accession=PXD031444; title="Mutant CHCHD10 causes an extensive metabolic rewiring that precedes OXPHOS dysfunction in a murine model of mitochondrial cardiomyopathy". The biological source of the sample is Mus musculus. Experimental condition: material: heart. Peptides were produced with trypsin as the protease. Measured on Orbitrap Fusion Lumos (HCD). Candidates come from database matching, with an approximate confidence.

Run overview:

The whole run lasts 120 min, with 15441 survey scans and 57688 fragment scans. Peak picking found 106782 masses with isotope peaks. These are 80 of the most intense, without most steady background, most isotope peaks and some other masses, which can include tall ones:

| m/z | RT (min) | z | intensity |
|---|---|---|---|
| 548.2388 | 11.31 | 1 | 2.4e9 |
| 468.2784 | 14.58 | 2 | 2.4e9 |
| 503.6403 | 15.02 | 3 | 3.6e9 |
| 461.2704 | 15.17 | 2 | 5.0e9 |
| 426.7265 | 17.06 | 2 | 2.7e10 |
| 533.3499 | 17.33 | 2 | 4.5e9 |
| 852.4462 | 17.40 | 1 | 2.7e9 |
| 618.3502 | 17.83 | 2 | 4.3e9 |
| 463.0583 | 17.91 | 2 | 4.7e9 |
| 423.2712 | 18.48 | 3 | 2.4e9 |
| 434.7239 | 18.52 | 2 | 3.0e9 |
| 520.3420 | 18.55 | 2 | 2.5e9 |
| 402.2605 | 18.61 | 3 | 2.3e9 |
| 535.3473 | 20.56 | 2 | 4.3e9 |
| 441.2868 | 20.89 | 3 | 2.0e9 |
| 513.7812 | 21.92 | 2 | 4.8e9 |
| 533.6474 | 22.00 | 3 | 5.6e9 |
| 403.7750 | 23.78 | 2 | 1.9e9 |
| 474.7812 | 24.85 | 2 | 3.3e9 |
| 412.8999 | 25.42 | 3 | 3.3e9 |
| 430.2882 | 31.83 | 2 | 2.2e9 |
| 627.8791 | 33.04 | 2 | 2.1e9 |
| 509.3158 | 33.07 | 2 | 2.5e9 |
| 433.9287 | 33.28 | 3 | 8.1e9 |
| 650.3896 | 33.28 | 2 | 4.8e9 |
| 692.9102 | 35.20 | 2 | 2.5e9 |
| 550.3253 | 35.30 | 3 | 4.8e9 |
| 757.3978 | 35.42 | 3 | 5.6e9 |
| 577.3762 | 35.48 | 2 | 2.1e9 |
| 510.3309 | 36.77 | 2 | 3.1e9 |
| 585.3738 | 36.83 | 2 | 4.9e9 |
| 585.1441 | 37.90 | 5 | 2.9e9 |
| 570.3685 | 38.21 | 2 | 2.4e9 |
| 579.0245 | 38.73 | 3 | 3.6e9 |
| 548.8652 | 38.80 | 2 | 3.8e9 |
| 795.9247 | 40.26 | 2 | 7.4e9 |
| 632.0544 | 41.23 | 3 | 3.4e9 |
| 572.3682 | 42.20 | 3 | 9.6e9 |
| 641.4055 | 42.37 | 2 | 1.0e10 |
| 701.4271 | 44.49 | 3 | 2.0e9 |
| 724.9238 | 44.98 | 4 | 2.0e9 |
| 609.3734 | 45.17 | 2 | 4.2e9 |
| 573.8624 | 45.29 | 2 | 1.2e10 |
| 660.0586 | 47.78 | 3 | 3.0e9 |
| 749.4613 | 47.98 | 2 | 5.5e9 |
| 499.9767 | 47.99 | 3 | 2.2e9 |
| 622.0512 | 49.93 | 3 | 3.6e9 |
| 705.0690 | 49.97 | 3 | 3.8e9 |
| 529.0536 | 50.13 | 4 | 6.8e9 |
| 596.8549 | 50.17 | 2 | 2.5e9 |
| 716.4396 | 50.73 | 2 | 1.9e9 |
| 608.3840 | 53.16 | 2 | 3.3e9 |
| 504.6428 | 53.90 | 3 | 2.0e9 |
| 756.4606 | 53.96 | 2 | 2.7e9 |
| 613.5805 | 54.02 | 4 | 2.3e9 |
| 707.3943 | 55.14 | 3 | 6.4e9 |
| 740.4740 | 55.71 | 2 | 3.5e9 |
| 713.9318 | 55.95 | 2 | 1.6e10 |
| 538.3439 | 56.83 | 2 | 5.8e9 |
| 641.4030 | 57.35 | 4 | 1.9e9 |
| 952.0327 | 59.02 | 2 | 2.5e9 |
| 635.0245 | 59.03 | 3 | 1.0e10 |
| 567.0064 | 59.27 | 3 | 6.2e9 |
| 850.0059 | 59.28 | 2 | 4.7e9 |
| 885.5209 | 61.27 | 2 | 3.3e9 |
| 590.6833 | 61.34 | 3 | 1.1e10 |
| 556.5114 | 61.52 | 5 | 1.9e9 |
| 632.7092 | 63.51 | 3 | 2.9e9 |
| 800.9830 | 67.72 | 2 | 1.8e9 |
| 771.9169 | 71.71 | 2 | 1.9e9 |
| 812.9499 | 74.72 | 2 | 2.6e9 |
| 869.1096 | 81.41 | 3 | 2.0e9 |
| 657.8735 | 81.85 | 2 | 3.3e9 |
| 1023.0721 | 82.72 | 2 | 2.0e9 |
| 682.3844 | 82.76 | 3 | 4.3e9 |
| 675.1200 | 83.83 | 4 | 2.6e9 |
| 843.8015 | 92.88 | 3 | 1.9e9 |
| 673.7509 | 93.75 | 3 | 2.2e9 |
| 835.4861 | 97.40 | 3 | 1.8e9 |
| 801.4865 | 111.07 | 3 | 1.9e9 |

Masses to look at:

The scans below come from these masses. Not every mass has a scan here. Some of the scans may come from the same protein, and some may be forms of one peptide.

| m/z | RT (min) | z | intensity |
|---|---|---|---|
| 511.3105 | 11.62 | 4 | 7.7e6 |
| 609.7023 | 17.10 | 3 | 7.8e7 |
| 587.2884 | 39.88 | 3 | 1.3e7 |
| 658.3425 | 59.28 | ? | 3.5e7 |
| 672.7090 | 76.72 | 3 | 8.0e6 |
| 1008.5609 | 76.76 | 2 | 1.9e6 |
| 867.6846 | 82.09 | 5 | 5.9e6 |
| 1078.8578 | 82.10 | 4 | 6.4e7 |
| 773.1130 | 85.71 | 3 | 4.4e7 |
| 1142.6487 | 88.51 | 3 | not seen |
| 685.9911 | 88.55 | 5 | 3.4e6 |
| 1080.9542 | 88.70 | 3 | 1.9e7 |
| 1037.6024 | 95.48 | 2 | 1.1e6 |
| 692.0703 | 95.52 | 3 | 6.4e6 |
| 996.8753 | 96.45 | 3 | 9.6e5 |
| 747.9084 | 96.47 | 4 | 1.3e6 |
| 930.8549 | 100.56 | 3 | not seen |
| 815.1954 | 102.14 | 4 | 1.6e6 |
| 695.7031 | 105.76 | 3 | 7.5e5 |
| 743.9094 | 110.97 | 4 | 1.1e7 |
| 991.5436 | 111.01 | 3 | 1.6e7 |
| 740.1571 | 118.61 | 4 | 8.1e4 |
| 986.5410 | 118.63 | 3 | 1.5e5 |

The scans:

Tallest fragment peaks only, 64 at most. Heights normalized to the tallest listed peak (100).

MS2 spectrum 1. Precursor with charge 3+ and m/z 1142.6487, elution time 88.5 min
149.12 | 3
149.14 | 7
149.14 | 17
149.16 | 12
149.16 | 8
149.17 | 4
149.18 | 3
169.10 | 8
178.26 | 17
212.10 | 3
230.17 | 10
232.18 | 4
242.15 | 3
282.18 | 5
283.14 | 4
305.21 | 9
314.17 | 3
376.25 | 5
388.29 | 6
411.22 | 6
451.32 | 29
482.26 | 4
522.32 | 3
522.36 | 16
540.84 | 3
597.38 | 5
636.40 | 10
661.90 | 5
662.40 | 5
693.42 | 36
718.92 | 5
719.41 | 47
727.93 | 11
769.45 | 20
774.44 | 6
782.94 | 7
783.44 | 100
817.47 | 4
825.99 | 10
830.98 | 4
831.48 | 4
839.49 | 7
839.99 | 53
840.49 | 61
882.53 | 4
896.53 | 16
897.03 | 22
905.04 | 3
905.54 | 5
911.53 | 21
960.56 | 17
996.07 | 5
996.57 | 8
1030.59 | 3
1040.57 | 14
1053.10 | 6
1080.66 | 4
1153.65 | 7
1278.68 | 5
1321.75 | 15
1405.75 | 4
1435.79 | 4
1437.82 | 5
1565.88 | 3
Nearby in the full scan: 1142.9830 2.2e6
Peaks accounted for:
451.32  y1
522.36  y2
636.40  y3
693.42  y4
840.49  y5
911.53  y6
1040.57  y7
1153.65  y8
1321.75  y10
1435.79  y11
376.25  b1
1080.66  b5
540.84  b5++
597.38  b6++
661.90  b7++
1437.82  b8
719.41  b8++
1565.88  b9
783.44  b9++
839.99  b10++
896.53  b11++
960.56  b12++
996.07  b13++
1053.10  b14++
774.44  b9-H2O++
830.98  b10-H2O++
831.48  b10-NH3++
169.10  int PA
212.10  int NP
242.15  int QI
282.18  int PAL
283.14  int ANP
314.17  int ALE
411.22  int PALE
482.26  int PALEA
305.21  cleaved tag
662.40  b7++ isotope
897.03  b11++ isotope
996.57  b13++ isotope
Putative IDs:
1. (tmtpro)-ANK(tmtpro)GTLEDQIIQANPALEAFGNAK(tmtpro), probability 0.99

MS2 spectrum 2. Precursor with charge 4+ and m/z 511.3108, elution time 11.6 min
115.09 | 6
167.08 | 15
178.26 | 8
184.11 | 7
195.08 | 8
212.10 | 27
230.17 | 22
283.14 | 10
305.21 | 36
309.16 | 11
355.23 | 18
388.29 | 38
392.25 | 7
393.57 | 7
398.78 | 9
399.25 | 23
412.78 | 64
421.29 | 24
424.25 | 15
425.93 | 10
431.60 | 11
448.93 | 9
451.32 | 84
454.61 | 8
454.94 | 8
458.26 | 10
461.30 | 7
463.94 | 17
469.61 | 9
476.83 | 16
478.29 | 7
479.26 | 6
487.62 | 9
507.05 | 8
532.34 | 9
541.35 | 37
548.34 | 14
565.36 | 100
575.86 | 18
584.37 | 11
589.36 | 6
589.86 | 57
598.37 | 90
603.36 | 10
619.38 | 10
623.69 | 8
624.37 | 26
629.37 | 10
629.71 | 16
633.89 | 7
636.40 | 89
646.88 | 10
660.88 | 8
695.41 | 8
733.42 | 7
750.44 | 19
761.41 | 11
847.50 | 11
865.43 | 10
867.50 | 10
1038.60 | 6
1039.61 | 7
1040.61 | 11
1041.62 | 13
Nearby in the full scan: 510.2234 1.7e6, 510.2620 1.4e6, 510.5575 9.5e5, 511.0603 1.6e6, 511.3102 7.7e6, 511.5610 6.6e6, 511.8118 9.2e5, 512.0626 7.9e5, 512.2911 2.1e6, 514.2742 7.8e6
Peaks accounted for:
451.32  y1
565.36  y2
636.40  y3
750.44  y4
847.50  y5
424.25  y5++
476.83  b3++
541.35  b4++
598.37  b5++
399.25  b5+++
431.60  b6+++
469.61  b7+++
548.34  y2-NH3
619.38  y3-NH3
733.42  y4-NH3
532.34  b4-H2O++
589.36  b5-H2O++
589.86  b5-NH3++
695.41  b7-NH3++
507.05  prec-NH3++++
184.11  int NP-CO
212.10  int NP
283.14  int PNA
305.21  cleaved tag
Putative IDs:
1. SK(tmtpro)K(tmtpro)ENPNANK(tmtpro), probability 0.99

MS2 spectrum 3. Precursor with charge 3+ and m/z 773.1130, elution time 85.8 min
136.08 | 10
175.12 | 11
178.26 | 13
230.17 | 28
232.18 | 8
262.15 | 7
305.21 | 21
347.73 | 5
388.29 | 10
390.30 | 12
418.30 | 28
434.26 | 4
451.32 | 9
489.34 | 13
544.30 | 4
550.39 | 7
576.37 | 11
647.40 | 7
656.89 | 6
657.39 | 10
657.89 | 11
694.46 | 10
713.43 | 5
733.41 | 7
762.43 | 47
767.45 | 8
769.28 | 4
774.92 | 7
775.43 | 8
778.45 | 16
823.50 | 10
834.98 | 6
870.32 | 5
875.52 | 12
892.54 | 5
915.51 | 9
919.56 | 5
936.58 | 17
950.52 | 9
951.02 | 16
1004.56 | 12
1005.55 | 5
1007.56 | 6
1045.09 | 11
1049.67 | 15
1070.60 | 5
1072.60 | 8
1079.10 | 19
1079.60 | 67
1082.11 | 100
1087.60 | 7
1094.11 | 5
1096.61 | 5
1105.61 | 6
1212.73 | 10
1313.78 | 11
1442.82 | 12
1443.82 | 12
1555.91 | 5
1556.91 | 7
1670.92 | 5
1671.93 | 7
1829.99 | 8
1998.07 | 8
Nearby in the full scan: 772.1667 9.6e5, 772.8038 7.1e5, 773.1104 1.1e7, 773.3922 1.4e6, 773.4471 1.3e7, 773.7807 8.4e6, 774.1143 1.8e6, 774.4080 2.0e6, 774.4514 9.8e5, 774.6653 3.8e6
Peaks accounted for:
175.12  y1
262.15  y2
694.46  y3
347.73  y3++
823.50  y4
936.58  y5
1049.67  y6
1212.73  y7
1313.78  y8
657.39  y8++
1442.82  y9
1555.91  y10
778.45  y10++
1670.92  y11
950.52  y14++
418.30  b1
489.34  b2
576.37  b3
647.40  b4
762.43  b5
875.52  b6
1004.56  b7
1105.61  b8
919.56  y5-NH3
1087.60  b8-H2O
390.30  a1
136.08  imm Y
305.21  cleaved tag
657.89  y8++ isotope
951.02  y14++ isotope
1443.82  y9 isotope
1556.91  y10 isotope
1671.93  y11 isotope
Putative IDs:
1. (tmtpro)-LASADIETYLLEK(tmtpro)SR, probability 0.99

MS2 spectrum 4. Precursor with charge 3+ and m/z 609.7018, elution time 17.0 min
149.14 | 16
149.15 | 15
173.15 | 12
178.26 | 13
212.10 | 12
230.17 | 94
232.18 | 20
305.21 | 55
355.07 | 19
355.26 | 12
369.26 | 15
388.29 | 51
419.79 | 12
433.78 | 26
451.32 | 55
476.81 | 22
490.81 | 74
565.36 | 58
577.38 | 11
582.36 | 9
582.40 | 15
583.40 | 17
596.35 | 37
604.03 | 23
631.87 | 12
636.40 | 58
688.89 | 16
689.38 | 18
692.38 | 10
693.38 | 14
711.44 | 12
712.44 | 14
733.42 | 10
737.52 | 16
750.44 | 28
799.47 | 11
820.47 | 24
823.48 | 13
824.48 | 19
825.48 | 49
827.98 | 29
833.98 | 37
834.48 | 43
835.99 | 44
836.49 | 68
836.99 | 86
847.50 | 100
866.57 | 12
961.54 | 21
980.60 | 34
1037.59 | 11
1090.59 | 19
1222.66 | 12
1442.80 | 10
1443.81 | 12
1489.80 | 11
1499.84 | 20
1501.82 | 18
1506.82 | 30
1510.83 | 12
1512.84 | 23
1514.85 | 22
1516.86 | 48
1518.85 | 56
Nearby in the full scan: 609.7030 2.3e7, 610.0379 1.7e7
Relative to scan 2, the neutral mass is about 215.13 Da lighter. The peaks in common include that scan's y1, y2, y3, y4 and y5. Shifted by that mass, divided by the ion's charge: scan 2's b3++ to 369.26 (b1++ here), b4++ to 433.78 (b2++ here), b5++ to 490.81 (b3++ here).
Peaks accounted for:
451.32  y1
565.36  y2
636.40  y3
750.44  y4
847.50  y5
961.54  y6
1090.59  y7
737.52  b1
369.26  b1++
866.57  b2
433.78  b2++
980.60  b3
490.81  b3++
596.35  b5++
631.87  b6++
688.89  b7++
733.42  y4-NH3
604.03  prec-NH3+++
305.21  cleaved tag
Putative IDs:
1. (tmtpro)-K(tmtpro)ENPNANK(tmtpro), probability 0.99

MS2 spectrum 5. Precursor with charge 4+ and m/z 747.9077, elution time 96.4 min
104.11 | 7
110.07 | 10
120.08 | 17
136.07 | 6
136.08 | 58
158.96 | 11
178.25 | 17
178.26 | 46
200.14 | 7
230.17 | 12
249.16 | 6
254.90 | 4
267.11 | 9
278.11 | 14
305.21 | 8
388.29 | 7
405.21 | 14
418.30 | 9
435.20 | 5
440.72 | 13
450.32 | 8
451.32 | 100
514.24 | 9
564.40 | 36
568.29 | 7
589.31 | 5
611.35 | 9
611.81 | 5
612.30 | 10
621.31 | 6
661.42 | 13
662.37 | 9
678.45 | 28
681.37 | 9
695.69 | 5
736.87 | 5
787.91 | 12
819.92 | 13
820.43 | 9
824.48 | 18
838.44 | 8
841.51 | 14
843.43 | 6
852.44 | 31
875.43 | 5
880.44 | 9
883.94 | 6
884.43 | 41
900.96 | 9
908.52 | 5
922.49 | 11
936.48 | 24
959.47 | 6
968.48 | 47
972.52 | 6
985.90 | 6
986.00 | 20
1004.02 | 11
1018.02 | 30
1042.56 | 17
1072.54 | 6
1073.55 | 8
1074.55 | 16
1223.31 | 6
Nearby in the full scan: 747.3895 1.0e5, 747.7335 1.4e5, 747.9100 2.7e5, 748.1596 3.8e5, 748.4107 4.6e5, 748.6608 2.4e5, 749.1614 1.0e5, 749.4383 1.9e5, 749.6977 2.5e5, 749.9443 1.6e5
Peaks accounted for:
451.32  y1
564.40  y2
678.45  y3
841.51  y4
418.30  b1
662.37  b3
880.44  b5
819.92  b11++
884.43  b12++
968.48  b14++
1018.02  b15++
1074.55  b16++
661.42  y3-NH3
824.48  y4-NH3
875.43  b12-H2O++
959.47  b14-H2O++
267.11  int HE
278.11  int YN
435.20  int HEPA
110.07  imm H
120.08  imm F
136.08  imm Y
305.21  cleaved tag
Putative IDs:
1. (tmtpro)-IEDM(ox)AM(ox)LTFLHEPAVLYNLK(tmtpro), probability 0.99

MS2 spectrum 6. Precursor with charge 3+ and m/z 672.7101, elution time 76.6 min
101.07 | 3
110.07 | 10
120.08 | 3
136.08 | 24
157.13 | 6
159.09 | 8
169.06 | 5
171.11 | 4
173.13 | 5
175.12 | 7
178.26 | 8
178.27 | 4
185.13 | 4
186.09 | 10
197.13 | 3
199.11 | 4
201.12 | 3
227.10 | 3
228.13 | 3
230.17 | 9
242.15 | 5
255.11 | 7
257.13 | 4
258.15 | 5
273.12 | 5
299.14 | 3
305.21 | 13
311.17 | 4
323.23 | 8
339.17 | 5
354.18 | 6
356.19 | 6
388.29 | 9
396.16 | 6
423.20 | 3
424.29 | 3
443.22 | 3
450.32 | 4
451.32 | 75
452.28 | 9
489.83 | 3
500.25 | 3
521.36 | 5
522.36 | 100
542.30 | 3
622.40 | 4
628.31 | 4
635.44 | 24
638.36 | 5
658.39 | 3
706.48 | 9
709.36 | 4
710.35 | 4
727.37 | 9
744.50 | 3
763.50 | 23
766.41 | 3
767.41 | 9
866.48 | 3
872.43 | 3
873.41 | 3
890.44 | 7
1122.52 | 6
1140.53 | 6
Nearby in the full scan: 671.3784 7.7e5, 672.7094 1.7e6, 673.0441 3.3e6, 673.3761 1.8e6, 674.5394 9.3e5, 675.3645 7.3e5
Peaks accounted for:
451.32  y1
522.36  y2
635.44  y3
706.48  y4
763.50  y5
186.09  b2
273.12  b3
500.25  b5
628.31  b6
727.37  b7
890.44  b8
1140.53  b10
169.06  b2-NH3
255.11  b3-H2O
354.18  b4-H2O
709.36  b7-H2O
710.35  b7-NH3
872.43  b8-H2O
873.41  b8-NH3
1122.52  b10-H2O
157.13  int AL-CO
171.11  int IG
173.13  int SI-CO
185.13  int AL
201.12  int SI
228.13  int VQ
242.15  int IGA
257.13  int QQ
258.15  int SIG
356.19  int VQQ
443.22  int QSVQ
101.07  imm Q
136.08  imm Y
305.21  cleaved tag
Putative IDs:
1. GQSVQQVYYSIGALAK(tmtpro), probability 0.99

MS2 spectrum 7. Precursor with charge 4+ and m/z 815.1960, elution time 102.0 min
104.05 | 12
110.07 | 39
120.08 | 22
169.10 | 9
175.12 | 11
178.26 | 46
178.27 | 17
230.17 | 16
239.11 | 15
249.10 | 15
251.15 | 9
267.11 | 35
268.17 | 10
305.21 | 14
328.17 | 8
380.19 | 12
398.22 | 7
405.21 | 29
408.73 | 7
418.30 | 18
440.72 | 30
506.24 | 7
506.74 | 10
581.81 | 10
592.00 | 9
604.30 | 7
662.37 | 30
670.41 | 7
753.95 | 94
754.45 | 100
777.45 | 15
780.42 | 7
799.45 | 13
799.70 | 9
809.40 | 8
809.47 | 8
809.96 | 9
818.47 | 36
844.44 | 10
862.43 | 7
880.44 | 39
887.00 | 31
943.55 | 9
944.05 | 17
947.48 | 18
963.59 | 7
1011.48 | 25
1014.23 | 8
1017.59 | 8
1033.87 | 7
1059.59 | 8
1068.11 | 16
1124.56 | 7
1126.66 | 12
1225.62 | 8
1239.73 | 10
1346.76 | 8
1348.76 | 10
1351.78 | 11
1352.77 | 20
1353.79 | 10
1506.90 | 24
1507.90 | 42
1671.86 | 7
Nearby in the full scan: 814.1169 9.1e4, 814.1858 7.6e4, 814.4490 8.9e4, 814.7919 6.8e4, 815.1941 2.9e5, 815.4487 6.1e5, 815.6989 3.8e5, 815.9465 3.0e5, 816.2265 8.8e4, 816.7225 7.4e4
Relative to scan 5, this peptide measures about 269.15 Da heavier. Recurring here: that scan's b1, b3 and b5.
Peaks accounted for:
175.12  y1
963.59  y5
1126.66  y6
1239.73  y7
1506.90  y10
753.95  y10++
818.47  y11++
887.00  y12++
943.55  y13++
947.48  y21+++
418.30  b1
662.37  b3
809.40  b4
880.44  b5
1011.48  b6
1124.56  b7
1225.62  b8
809.47  y11-H2O++
809.96  y11-NH3++
862.43  b5-H2O
169.10  int PA
239.11  int HE-CO
249.10  int HE-H2O
251.15  int LH
267.11  int HE
268.17  int PAV
380.19  int LHE
398.22  int FLH
104.05  imm M
110.07  imm H
120.08  imm F
305.21  cleaved tag
754.45  y10++ isotope
944.05  y13++ isotope
1507.90  y10 isotope
Putative IDs:
1. (tmtpro)-IEDM(ox)AMLTFLHEPAVLYNLK(tmtpro)ER, probability 0.99

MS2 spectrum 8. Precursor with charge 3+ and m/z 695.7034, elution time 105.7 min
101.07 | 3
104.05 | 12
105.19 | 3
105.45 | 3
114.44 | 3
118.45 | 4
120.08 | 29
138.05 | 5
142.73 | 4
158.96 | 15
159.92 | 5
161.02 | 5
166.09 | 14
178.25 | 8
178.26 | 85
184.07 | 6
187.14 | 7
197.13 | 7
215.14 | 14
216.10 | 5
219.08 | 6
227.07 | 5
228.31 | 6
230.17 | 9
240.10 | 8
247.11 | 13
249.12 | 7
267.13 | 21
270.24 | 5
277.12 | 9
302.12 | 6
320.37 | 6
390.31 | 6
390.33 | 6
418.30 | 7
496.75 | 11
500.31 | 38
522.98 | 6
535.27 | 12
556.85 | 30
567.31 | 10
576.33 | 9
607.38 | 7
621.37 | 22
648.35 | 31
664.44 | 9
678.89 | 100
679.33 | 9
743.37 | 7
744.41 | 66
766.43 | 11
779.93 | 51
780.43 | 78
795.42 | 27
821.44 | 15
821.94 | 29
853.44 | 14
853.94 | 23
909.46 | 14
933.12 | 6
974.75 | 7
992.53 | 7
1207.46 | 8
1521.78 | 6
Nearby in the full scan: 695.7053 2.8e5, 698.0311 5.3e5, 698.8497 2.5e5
Peaks accounted for:
166.09  y1
267.13  y2
567.31  b2
500.31  b3++
556.85  b4++
621.37  b5++
678.89  b6++
744.41  b7++
779.93  b8++
853.44  b9++
249.12  y2-H2O
187.14  int LT-CO
197.13  int LT-H2O
215.14  int LT
219.08  int AM(ox)
104.05  imm M
120.08  imm F
780.43  b8++ isotope
853.94  b9++ isotope
Putative IDs:
1. (tmtpro)-FDK(tmtpro)IEDMAM(ox)LTF, probability 0.99

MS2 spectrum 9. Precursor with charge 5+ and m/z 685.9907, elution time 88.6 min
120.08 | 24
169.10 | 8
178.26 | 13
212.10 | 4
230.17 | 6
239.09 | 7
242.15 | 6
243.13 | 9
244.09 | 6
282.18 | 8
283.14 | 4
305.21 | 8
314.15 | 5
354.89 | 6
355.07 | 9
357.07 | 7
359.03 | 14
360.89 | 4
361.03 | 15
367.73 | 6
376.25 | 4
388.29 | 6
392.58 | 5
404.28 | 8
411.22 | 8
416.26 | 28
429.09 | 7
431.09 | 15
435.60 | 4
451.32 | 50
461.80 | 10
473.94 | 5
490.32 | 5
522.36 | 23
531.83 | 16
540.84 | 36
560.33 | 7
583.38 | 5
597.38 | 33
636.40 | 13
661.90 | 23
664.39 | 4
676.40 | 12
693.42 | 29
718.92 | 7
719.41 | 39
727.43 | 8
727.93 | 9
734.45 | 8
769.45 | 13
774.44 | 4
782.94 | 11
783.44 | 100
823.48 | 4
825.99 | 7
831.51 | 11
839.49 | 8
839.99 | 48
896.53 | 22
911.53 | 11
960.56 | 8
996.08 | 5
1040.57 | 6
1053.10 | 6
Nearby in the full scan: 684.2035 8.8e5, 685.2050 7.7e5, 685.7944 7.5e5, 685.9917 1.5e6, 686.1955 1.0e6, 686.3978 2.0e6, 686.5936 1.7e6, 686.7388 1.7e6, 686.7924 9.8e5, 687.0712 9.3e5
The same neutral mass as scan 1, in a different charge state and at about the same time. Recurring here: scan 1's b13++, b14++, y1, y2, y3, y4, y6 and y7.
Peaks accounted for:
451.32  y1
522.36  y2
636.40  y3
693.42  y4
911.53  y6
1040.57  y7
376.25  b1
461.80  b3++
490.32  b4++
540.84  b5++
597.38  b6++
661.90  b7++
719.41  b8++
783.44  b9++
839.99  b10++
896.53  b11++
960.56  b12++
996.08  b13++
1053.10  b14++
676.40  y4-NH3
531.83  b5-H2O++
774.44  b9-H2O++
169.10  int PA
212.10  int NP
242.15  int QI
243.13  int LE
244.09  int DQ
282.18  int PAL
283.14  int ANP
314.15  int QAN
411.22  int PALE
120.08  imm F
305.21  cleaved tag
Putative IDs:
1. (tmtpro)-ANK(tmtpro)GTLEDQIIQANPALEAFGNAK(tmtpro), probability 0.99

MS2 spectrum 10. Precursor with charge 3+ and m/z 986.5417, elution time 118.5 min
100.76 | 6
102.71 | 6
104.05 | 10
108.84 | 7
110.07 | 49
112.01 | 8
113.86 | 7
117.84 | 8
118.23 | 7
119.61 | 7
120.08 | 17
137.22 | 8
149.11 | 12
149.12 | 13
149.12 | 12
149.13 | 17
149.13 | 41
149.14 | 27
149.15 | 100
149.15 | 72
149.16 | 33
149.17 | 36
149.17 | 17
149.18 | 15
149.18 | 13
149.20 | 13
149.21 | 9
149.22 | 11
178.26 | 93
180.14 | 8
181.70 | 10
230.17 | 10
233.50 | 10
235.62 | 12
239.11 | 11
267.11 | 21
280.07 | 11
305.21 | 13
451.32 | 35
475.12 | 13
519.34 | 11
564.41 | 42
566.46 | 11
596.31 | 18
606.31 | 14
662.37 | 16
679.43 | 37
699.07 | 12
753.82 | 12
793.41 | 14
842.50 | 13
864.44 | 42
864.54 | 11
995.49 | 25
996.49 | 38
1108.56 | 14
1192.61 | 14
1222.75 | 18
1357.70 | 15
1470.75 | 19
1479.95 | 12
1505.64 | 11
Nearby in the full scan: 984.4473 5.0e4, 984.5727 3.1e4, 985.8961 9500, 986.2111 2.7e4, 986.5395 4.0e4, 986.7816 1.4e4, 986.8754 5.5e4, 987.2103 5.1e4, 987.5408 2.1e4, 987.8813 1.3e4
Relative to scan 5, the neutral mass is about 31.00 Da lighter. The peaks in common include that scan's b3, y1 and y2.
Peaks accounted for:
451.32  y1
564.41  y2
679.43  y3
842.50  y4
1222.75  y8
662.37  b3
793.41  b4
864.44  b5
995.49  b6
1108.56  b7
519.34  a2
104.05  imm M
110.07  imm H
120.08  imm F
305.21  cleaved tag
Putative IDs:
1. (tmtpro)-IEDMAMLTFLHEPAVLYN(deam)LK(tmtpro), probability 0.99

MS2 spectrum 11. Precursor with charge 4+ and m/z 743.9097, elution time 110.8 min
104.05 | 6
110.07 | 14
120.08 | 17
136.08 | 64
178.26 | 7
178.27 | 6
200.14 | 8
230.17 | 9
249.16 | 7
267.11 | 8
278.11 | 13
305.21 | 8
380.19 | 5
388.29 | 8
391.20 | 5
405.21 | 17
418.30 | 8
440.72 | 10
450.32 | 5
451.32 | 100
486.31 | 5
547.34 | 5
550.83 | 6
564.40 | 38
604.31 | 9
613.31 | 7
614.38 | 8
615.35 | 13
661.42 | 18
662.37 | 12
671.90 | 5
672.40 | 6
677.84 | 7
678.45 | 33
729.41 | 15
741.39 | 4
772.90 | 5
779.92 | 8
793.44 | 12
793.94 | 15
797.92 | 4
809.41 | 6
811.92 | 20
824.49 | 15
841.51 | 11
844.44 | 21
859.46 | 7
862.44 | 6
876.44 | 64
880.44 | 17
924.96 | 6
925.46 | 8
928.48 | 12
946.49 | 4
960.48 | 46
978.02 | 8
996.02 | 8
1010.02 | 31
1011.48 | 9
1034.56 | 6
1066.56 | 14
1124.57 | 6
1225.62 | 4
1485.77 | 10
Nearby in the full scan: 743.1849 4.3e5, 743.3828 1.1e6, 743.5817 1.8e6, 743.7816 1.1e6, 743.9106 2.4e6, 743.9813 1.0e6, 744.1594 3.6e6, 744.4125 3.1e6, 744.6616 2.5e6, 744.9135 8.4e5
Compared with scan 5, this peptide measures about 15.99 Da lighter. Recurring here: that scan's b1, b3, b5, y1, y2, y3 and y4. Moved by the same mass, divided by the ion's charge: that scan's b11++ to 811.92, b12++ to 876.44, b14++ to 960.48, b15++ to 1010.02, b16++ to 1066.56.
Peaks accounted for:
451.32  y1
564.40  y2
678.45  y3
841.51  y4
418.30  b1
547.34  b2
662.37  b3
809.41  b4
880.44  b5
1011.48  b6
1124.57  b7
1225.62  b8
1485.77  b10
811.92  b11++
876.44  b12++
924.96  b13++
960.48  b14++
1010.02  b15++
1066.56  b16++
661.42  y3-NH3
824.49  y4-NH3
267.11  int HE
278.11  int YN
380.19  int LHE
391.20  int LYN
104.05  imm M
110.07  imm H
120.08  imm F
136.08  imm Y
305.21  cleaved tag
925.46  b13++ isotope
Putative IDs:
1. (tmtpro)-IEDM(ox)AMLTFLHEPAVLYNLK(tmtpro), probability 0.99

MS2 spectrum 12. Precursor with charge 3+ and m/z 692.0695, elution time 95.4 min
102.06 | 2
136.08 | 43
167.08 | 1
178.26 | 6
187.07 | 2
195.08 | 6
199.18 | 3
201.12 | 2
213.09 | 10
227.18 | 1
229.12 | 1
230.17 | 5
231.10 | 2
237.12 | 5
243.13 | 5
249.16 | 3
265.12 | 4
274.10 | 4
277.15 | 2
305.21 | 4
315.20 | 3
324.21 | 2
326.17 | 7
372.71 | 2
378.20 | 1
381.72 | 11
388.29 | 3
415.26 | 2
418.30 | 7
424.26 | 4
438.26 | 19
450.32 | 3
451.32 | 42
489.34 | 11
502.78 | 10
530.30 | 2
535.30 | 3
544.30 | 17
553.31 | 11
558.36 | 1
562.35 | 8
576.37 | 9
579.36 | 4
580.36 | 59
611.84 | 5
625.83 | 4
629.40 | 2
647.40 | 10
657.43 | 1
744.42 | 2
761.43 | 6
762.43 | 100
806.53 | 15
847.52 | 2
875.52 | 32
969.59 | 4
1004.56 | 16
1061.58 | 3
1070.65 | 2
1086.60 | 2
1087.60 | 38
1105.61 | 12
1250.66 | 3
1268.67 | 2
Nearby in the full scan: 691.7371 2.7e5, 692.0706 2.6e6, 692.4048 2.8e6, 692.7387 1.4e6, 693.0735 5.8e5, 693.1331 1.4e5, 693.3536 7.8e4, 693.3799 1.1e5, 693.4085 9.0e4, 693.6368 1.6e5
Relative to scan 3, the neutral mass is about 243.13 Da lighter. Recurring here: that scan's b1, b2, b3, b4, b5, b6, b7 and b8. Shifted by that mass: that scan's y3 to 451.32 (y1 here), y4 to 580.36 (y2 here), y6 to 806.53 (y4 here), y7 to 969.59 (y5 here), y8 to 1070.65 (y6 here).
Peaks accounted for:
451.32  y1
580.36  y2
806.53  y4
969.59  y5
1070.65  y6
418.30  b1
489.34  b2
576.37  b3
647.40  b4
762.43  b5
875.52  b6
1004.56  b7
1105.61  b8
1268.67  b9
562.35  y2-H2O
558.36  b3-H2O
629.40  b4-H2O
744.42  b5-H2O
1087.60  b8-H2O
1250.66  b9-H2O
847.52  a6
187.07  int AD
199.18  int LL-CO
201.12  int DI-CO
213.09  int ET-H2O
227.18  int LL
229.12  int DI
231.10  int ET
237.12  int TY-CO
243.13  int IE
249.16  int YL-CO
265.12  int TY
274.10  int SAD
277.15  int YL
378.20  int TYL
102.06  imm E
136.08  imm Y
305.21  cleaved tag
Putative IDs:
1. (tmtpro)-LASADIETYLLEK(tmtpro), probability 0.99

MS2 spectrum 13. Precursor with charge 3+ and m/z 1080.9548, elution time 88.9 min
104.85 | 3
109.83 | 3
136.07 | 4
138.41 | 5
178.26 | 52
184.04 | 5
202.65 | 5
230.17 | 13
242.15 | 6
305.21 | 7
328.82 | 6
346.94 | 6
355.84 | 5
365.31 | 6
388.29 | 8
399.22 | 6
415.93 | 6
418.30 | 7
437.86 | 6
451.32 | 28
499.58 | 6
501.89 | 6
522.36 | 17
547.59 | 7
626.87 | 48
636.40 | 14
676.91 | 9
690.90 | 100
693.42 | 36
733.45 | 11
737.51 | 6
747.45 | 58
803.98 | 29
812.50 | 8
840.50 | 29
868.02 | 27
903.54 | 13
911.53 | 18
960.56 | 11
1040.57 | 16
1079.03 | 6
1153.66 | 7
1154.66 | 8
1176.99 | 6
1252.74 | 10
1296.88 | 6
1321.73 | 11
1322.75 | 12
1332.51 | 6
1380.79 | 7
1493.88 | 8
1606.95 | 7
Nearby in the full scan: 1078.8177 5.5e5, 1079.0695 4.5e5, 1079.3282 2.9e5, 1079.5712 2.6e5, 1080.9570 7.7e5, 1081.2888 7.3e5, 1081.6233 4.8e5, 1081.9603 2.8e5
Compared with scan 9, this peptide measures about 185.07 Da lighter. Shared peaks include that scan's y1, y2, y3, y4, y6 and y7. Shifted by that mass, divided by the ion's charge: that scan's b8++ to 626.87 (b6++ here), b9++ to 690.90 (b7++ here), b10++ to 747.45 (b8++ here), b11++ to 803.98 (b9++ here), b12++ to 868.02 (b10++ here).
Peaks accounted for:
451.32  y1
522.36  y2
636.40  y3
693.42  y4
840.50  y5
911.53  y6
1040.57  y7
1153.66  y8
1321.73  y10
737.51  b1
1252.74  b6
626.87  b6++
1380.79  b7
690.90  b7++
1493.88  b8
747.45  b8++
1606.95  b9
803.98  b9++
868.02  b10++
903.54  b11++
960.56  b12++
242.15  int QI
305.21  cleaved tag
1154.66  y8 isotope
1322.75  y10 isotope
Putative IDs:
1. (tmtpro)-K(tmtpro)GTLEDQIIQANPALEAFGNAK(tmtpro), probability 0.99

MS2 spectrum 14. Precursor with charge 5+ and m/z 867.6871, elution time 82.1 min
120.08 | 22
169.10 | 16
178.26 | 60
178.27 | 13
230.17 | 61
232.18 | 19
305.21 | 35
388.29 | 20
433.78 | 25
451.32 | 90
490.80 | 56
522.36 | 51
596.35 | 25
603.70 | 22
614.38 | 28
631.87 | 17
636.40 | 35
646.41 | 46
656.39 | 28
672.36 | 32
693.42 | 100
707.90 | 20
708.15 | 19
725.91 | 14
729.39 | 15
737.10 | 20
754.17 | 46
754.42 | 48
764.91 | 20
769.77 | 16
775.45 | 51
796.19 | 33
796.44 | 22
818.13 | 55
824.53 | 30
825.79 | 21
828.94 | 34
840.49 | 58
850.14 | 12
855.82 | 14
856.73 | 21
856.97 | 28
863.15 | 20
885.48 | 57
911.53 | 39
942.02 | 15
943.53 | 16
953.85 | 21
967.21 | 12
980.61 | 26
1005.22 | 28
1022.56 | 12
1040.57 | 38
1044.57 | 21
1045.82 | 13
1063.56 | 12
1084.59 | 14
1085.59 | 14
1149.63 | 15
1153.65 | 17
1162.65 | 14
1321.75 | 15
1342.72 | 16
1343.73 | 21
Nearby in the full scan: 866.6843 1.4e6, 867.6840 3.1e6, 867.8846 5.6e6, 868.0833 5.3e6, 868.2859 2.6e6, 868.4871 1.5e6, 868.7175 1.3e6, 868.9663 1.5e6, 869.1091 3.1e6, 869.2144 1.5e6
Against scan 1, this peptide measures about 908.47 Da heavier. Recurring here: scan 1's y1, y2, y3, y4, y5 and y6.
Peaks accounted for:
451.32  y1
522.36  y2
636.40  y3
693.42  y4
840.49  y5
911.53  y6
1343.73  y10
672.36  y10++
729.39  y11++
764.91  y12++
828.94  y13++
885.48  y14++
942.02  y15++
1063.56  y17++
433.78  b2++
980.61  b3
490.80  b3++
596.35  b5++
631.87  b6++
603.70  b8+++
656.39  b10+++
737.10  b12+++
1162.65  b13++
775.45  b13+++
818.13  b14+++
855.82  b15+++
1153.65  b13-H2O++
169.10  int PA
120.08  imm F
305.21  cleaved tag
Putative IDs:
1. (tmtpro)-K(tmtpro)ENPNANK(tmtpro)GTLEDQIIQANPALEAFGNAK(tmtpro) plus a sodium ion in place of a proton (+21.982 Da), site not determined, probability 0.90

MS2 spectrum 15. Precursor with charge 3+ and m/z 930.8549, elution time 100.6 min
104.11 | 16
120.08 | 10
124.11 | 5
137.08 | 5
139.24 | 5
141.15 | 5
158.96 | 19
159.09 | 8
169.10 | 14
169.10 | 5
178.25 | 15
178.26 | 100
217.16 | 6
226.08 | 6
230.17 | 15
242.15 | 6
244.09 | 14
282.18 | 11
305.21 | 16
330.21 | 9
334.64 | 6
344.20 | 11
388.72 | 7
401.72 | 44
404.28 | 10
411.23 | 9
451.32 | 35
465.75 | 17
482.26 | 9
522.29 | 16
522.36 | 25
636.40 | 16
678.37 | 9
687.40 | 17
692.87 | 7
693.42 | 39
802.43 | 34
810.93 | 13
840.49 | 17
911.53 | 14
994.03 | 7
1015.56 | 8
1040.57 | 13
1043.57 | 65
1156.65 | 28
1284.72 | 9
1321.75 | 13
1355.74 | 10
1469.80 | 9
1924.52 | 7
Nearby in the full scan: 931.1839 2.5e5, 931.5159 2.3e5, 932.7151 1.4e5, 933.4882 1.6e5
Against scan 13, the neutral mass is about 450.30 Da lighter. The peaks in common include scan 13's y1, y2, y3, y4, y5, y6, y7 and y10. Moved by the same mass: scan 13's b6 to 802.43 (b5 here), b8 to 1043.57 (b7 here), b9 to 1156.65 (b8 here).
Peaks accounted for:
451.32  y1
522.36  y2
636.40  y3
693.42  y4
840.49  y5
911.53  y6
1040.57  y7
1321.75  y10
687.40  b4
802.43  b5
1043.57  b7
1156.65  b8
1284.72  b9
1355.74  b10
1469.80  b11
169.10  int PA
242.15  int QI
244.09  int DQ
282.18  int PAL
411.23  int PALE
482.26  int PALEA
120.08  imm F
305.21  cleaved tag
Putative IDs:
1. (tmtpro)-GT(-h2o)LEDQIIQANPALEAFGNAK(tmtpro), probability 0.50
2. (tmtpro)-GTLE(-h2o)DQIIQANPALEAFGNAK(tmtpro), probability 0.35
The fragments leave the site open.

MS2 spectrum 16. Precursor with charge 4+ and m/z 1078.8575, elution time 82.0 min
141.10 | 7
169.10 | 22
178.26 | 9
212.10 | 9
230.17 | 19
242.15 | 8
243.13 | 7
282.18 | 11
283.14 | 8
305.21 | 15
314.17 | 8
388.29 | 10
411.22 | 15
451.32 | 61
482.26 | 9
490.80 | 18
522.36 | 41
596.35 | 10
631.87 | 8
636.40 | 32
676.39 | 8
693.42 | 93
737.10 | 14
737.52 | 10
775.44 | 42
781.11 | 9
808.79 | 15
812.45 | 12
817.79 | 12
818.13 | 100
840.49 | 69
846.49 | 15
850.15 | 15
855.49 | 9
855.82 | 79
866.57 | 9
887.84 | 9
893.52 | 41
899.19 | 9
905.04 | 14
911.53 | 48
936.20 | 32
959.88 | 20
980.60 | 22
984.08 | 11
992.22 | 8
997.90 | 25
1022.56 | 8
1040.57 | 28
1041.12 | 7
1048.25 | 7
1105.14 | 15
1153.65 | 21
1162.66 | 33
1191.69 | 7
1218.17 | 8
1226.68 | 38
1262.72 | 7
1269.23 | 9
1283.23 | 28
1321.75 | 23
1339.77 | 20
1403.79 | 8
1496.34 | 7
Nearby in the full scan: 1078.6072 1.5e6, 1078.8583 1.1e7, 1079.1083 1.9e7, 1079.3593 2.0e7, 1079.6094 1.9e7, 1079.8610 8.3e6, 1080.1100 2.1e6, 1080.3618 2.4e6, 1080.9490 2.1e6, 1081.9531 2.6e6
Compared with scan 14, this peptide measures about 22.00 Da lighter. The peaks in common include that scan's b14+++, b15+++, y1, y2, y3, y4, y5 and y6. Shifted by that mass: scan 14's y10 to 1321.75.
Peaks accounted for:
451.32  y1
522.36  y2
636.40  y3
693.42  y4
840.49  y5
911.53  y6
1040.57  y7
1153.65  y8
1321.75  y10
737.52  b1
866.57  b2
980.60  b3
490.80  b3++
1191.69  b5
596.35  b5++
631.87  b6++
905.04  b8++
984.08  b10++
1105.14  b12++
737.10  b12+++
1162.66  b13++
775.44  b13+++
1226.68  b14++
818.13  b14+++
1283.23  b15++
855.82  b15+++
1339.77  b16++
893.52  b16+++
1403.79  b17++
936.20  b17+++
959.88  b18+++
1496.34  b19++
997.90  b19+++
676.39  y4-NH3
1022.56  y7-H2O
1218.17  b14-NH3++
141.10  int PA-CO
169.10  int PA
212.10  int NP
242.15  int QI
243.13  int LE
282.18  int PAL
283.14  int PNA
314.17  int ALE
411.22  int PALE
482.26  int PALEA
305.21  cleaved tag
Putative IDs:
1. (tmtpro)-K(tmtpro)ENPNANK(tmtpro)GTLEDQIIQANPALEAFGNAK(tmtpro), probability 0.99

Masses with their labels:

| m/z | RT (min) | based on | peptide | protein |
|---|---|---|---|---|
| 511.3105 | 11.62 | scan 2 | SK(tmtpro)K(tmtpro)ENPNANK(tmtpro) | Myh6 |
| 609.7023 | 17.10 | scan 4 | (tmtpro)-K(tmtpro)ENPNANK(tmtpro) | Myh6 |
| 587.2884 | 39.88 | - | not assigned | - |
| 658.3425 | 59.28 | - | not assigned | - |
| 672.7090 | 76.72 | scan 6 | GQSVQQVYYSIGALAK(tmtpro) | Myh6 |
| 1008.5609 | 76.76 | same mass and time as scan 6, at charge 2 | GQSVQQVYYSIGALAK(tmtpro) | Myh6 |
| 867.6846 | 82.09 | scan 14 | (tmtpro)-K(tmtpro)ENPNANK(tmtpro)GTLEDQIIQANPALEAFGNAK(tmtpro) + a sodium ion in place of a proton (+21.982 Da) (site open) | Myh6 |
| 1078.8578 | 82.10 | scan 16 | (tmtpro)-K(tmtpro)ENPNANK(tmtpro)GTLEDQIIQANPALEAFGNAK(tmtpro) | Myh6 |
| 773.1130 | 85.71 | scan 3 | (tmtpro)-LASADIETYLLEK(tmtpro)SR | Myh6 (or a close relative) |
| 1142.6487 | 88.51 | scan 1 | (tmtpro)-ANK(tmtpro)GTLEDQIIQANPALEAFGNAK(tmtpro) | Myh6 |
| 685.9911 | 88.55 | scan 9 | (tmtpro)-ANK(tmtpro)GTLEDQIIQANPALEAFGNAK(tmtpro) | Myh6 |
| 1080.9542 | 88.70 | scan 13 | (tmtpro)-K(tmtpro)GTLEDQIIQANPALEAFGNAK(tmtpro) | Myh6 (or a close relative) |
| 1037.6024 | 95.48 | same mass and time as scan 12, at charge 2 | (tmtpro)-LASADIETYLLEK(tmtpro) | Myh6 (or a close relative) |
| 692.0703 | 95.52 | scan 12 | (tmtpro)-LASADIETYLLEK(tmtpro) | Myh6 (or a close relative) |
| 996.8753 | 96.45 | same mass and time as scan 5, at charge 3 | (tmtpro)-IEDM(ox)AM(ox)LTFLHEPAVLYNLK(tmtpro) | Myh6 (or a close relative) |
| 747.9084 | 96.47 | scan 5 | (tmtpro)-IEDM(ox)AM(ox)LTFLHEPAVLYNLK(tmtpro) | Myh6 (or a close relative) |
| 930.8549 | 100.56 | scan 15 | (tmtpro)-GT(-h2o)LEDQIIQANPALEAFGNAK(tmtpro) (site uncertain) | Myh6 (or a close relative) |
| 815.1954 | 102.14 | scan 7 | (tmtpro)-IEDM(ox)AMLTFLHEPAVLYNLK(tmtpro)ER | Myh6 (or a close relative) |
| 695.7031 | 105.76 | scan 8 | (tmtpro)-FDK(tmtpro)IEDMAM(ox)LTF | Myh6 (or a close relative) |
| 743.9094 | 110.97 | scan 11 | (tmtpro)-IEDM(ox)AMLTFLHEPAVLYNLK(tmtpro) | Myh6 (or a close relative) |
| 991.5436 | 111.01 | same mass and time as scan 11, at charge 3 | (tmtpro)-IEDM(ox)AMLTFLHEPAVLYNLK(tmtpro) | Myh6 (or a close relative) |
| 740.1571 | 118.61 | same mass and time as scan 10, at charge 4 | (tmtpro)-IEDMAMLTFLHEPAVLYN(deam)LK(tmtpro) | Myh6 (or a close relative) |
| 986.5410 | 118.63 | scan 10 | (tmtpro)-IEDMAMLTFLHEPAVLYN(deam)LK(tmtpro) | Myh6 (or a close relative) |

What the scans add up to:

- Scans 1, 2, 3, 4, 5, 6, 7, 8, 9, 10, 11, 12, 13, 14, 15 and 16: 12 peptides of Myosin-6 (Myh6, Q02566). These scans cover residues 84-108, 205-235, 259-273 and 415-430 of its 1938 residues. 7 of the peptides could also come from a close relative.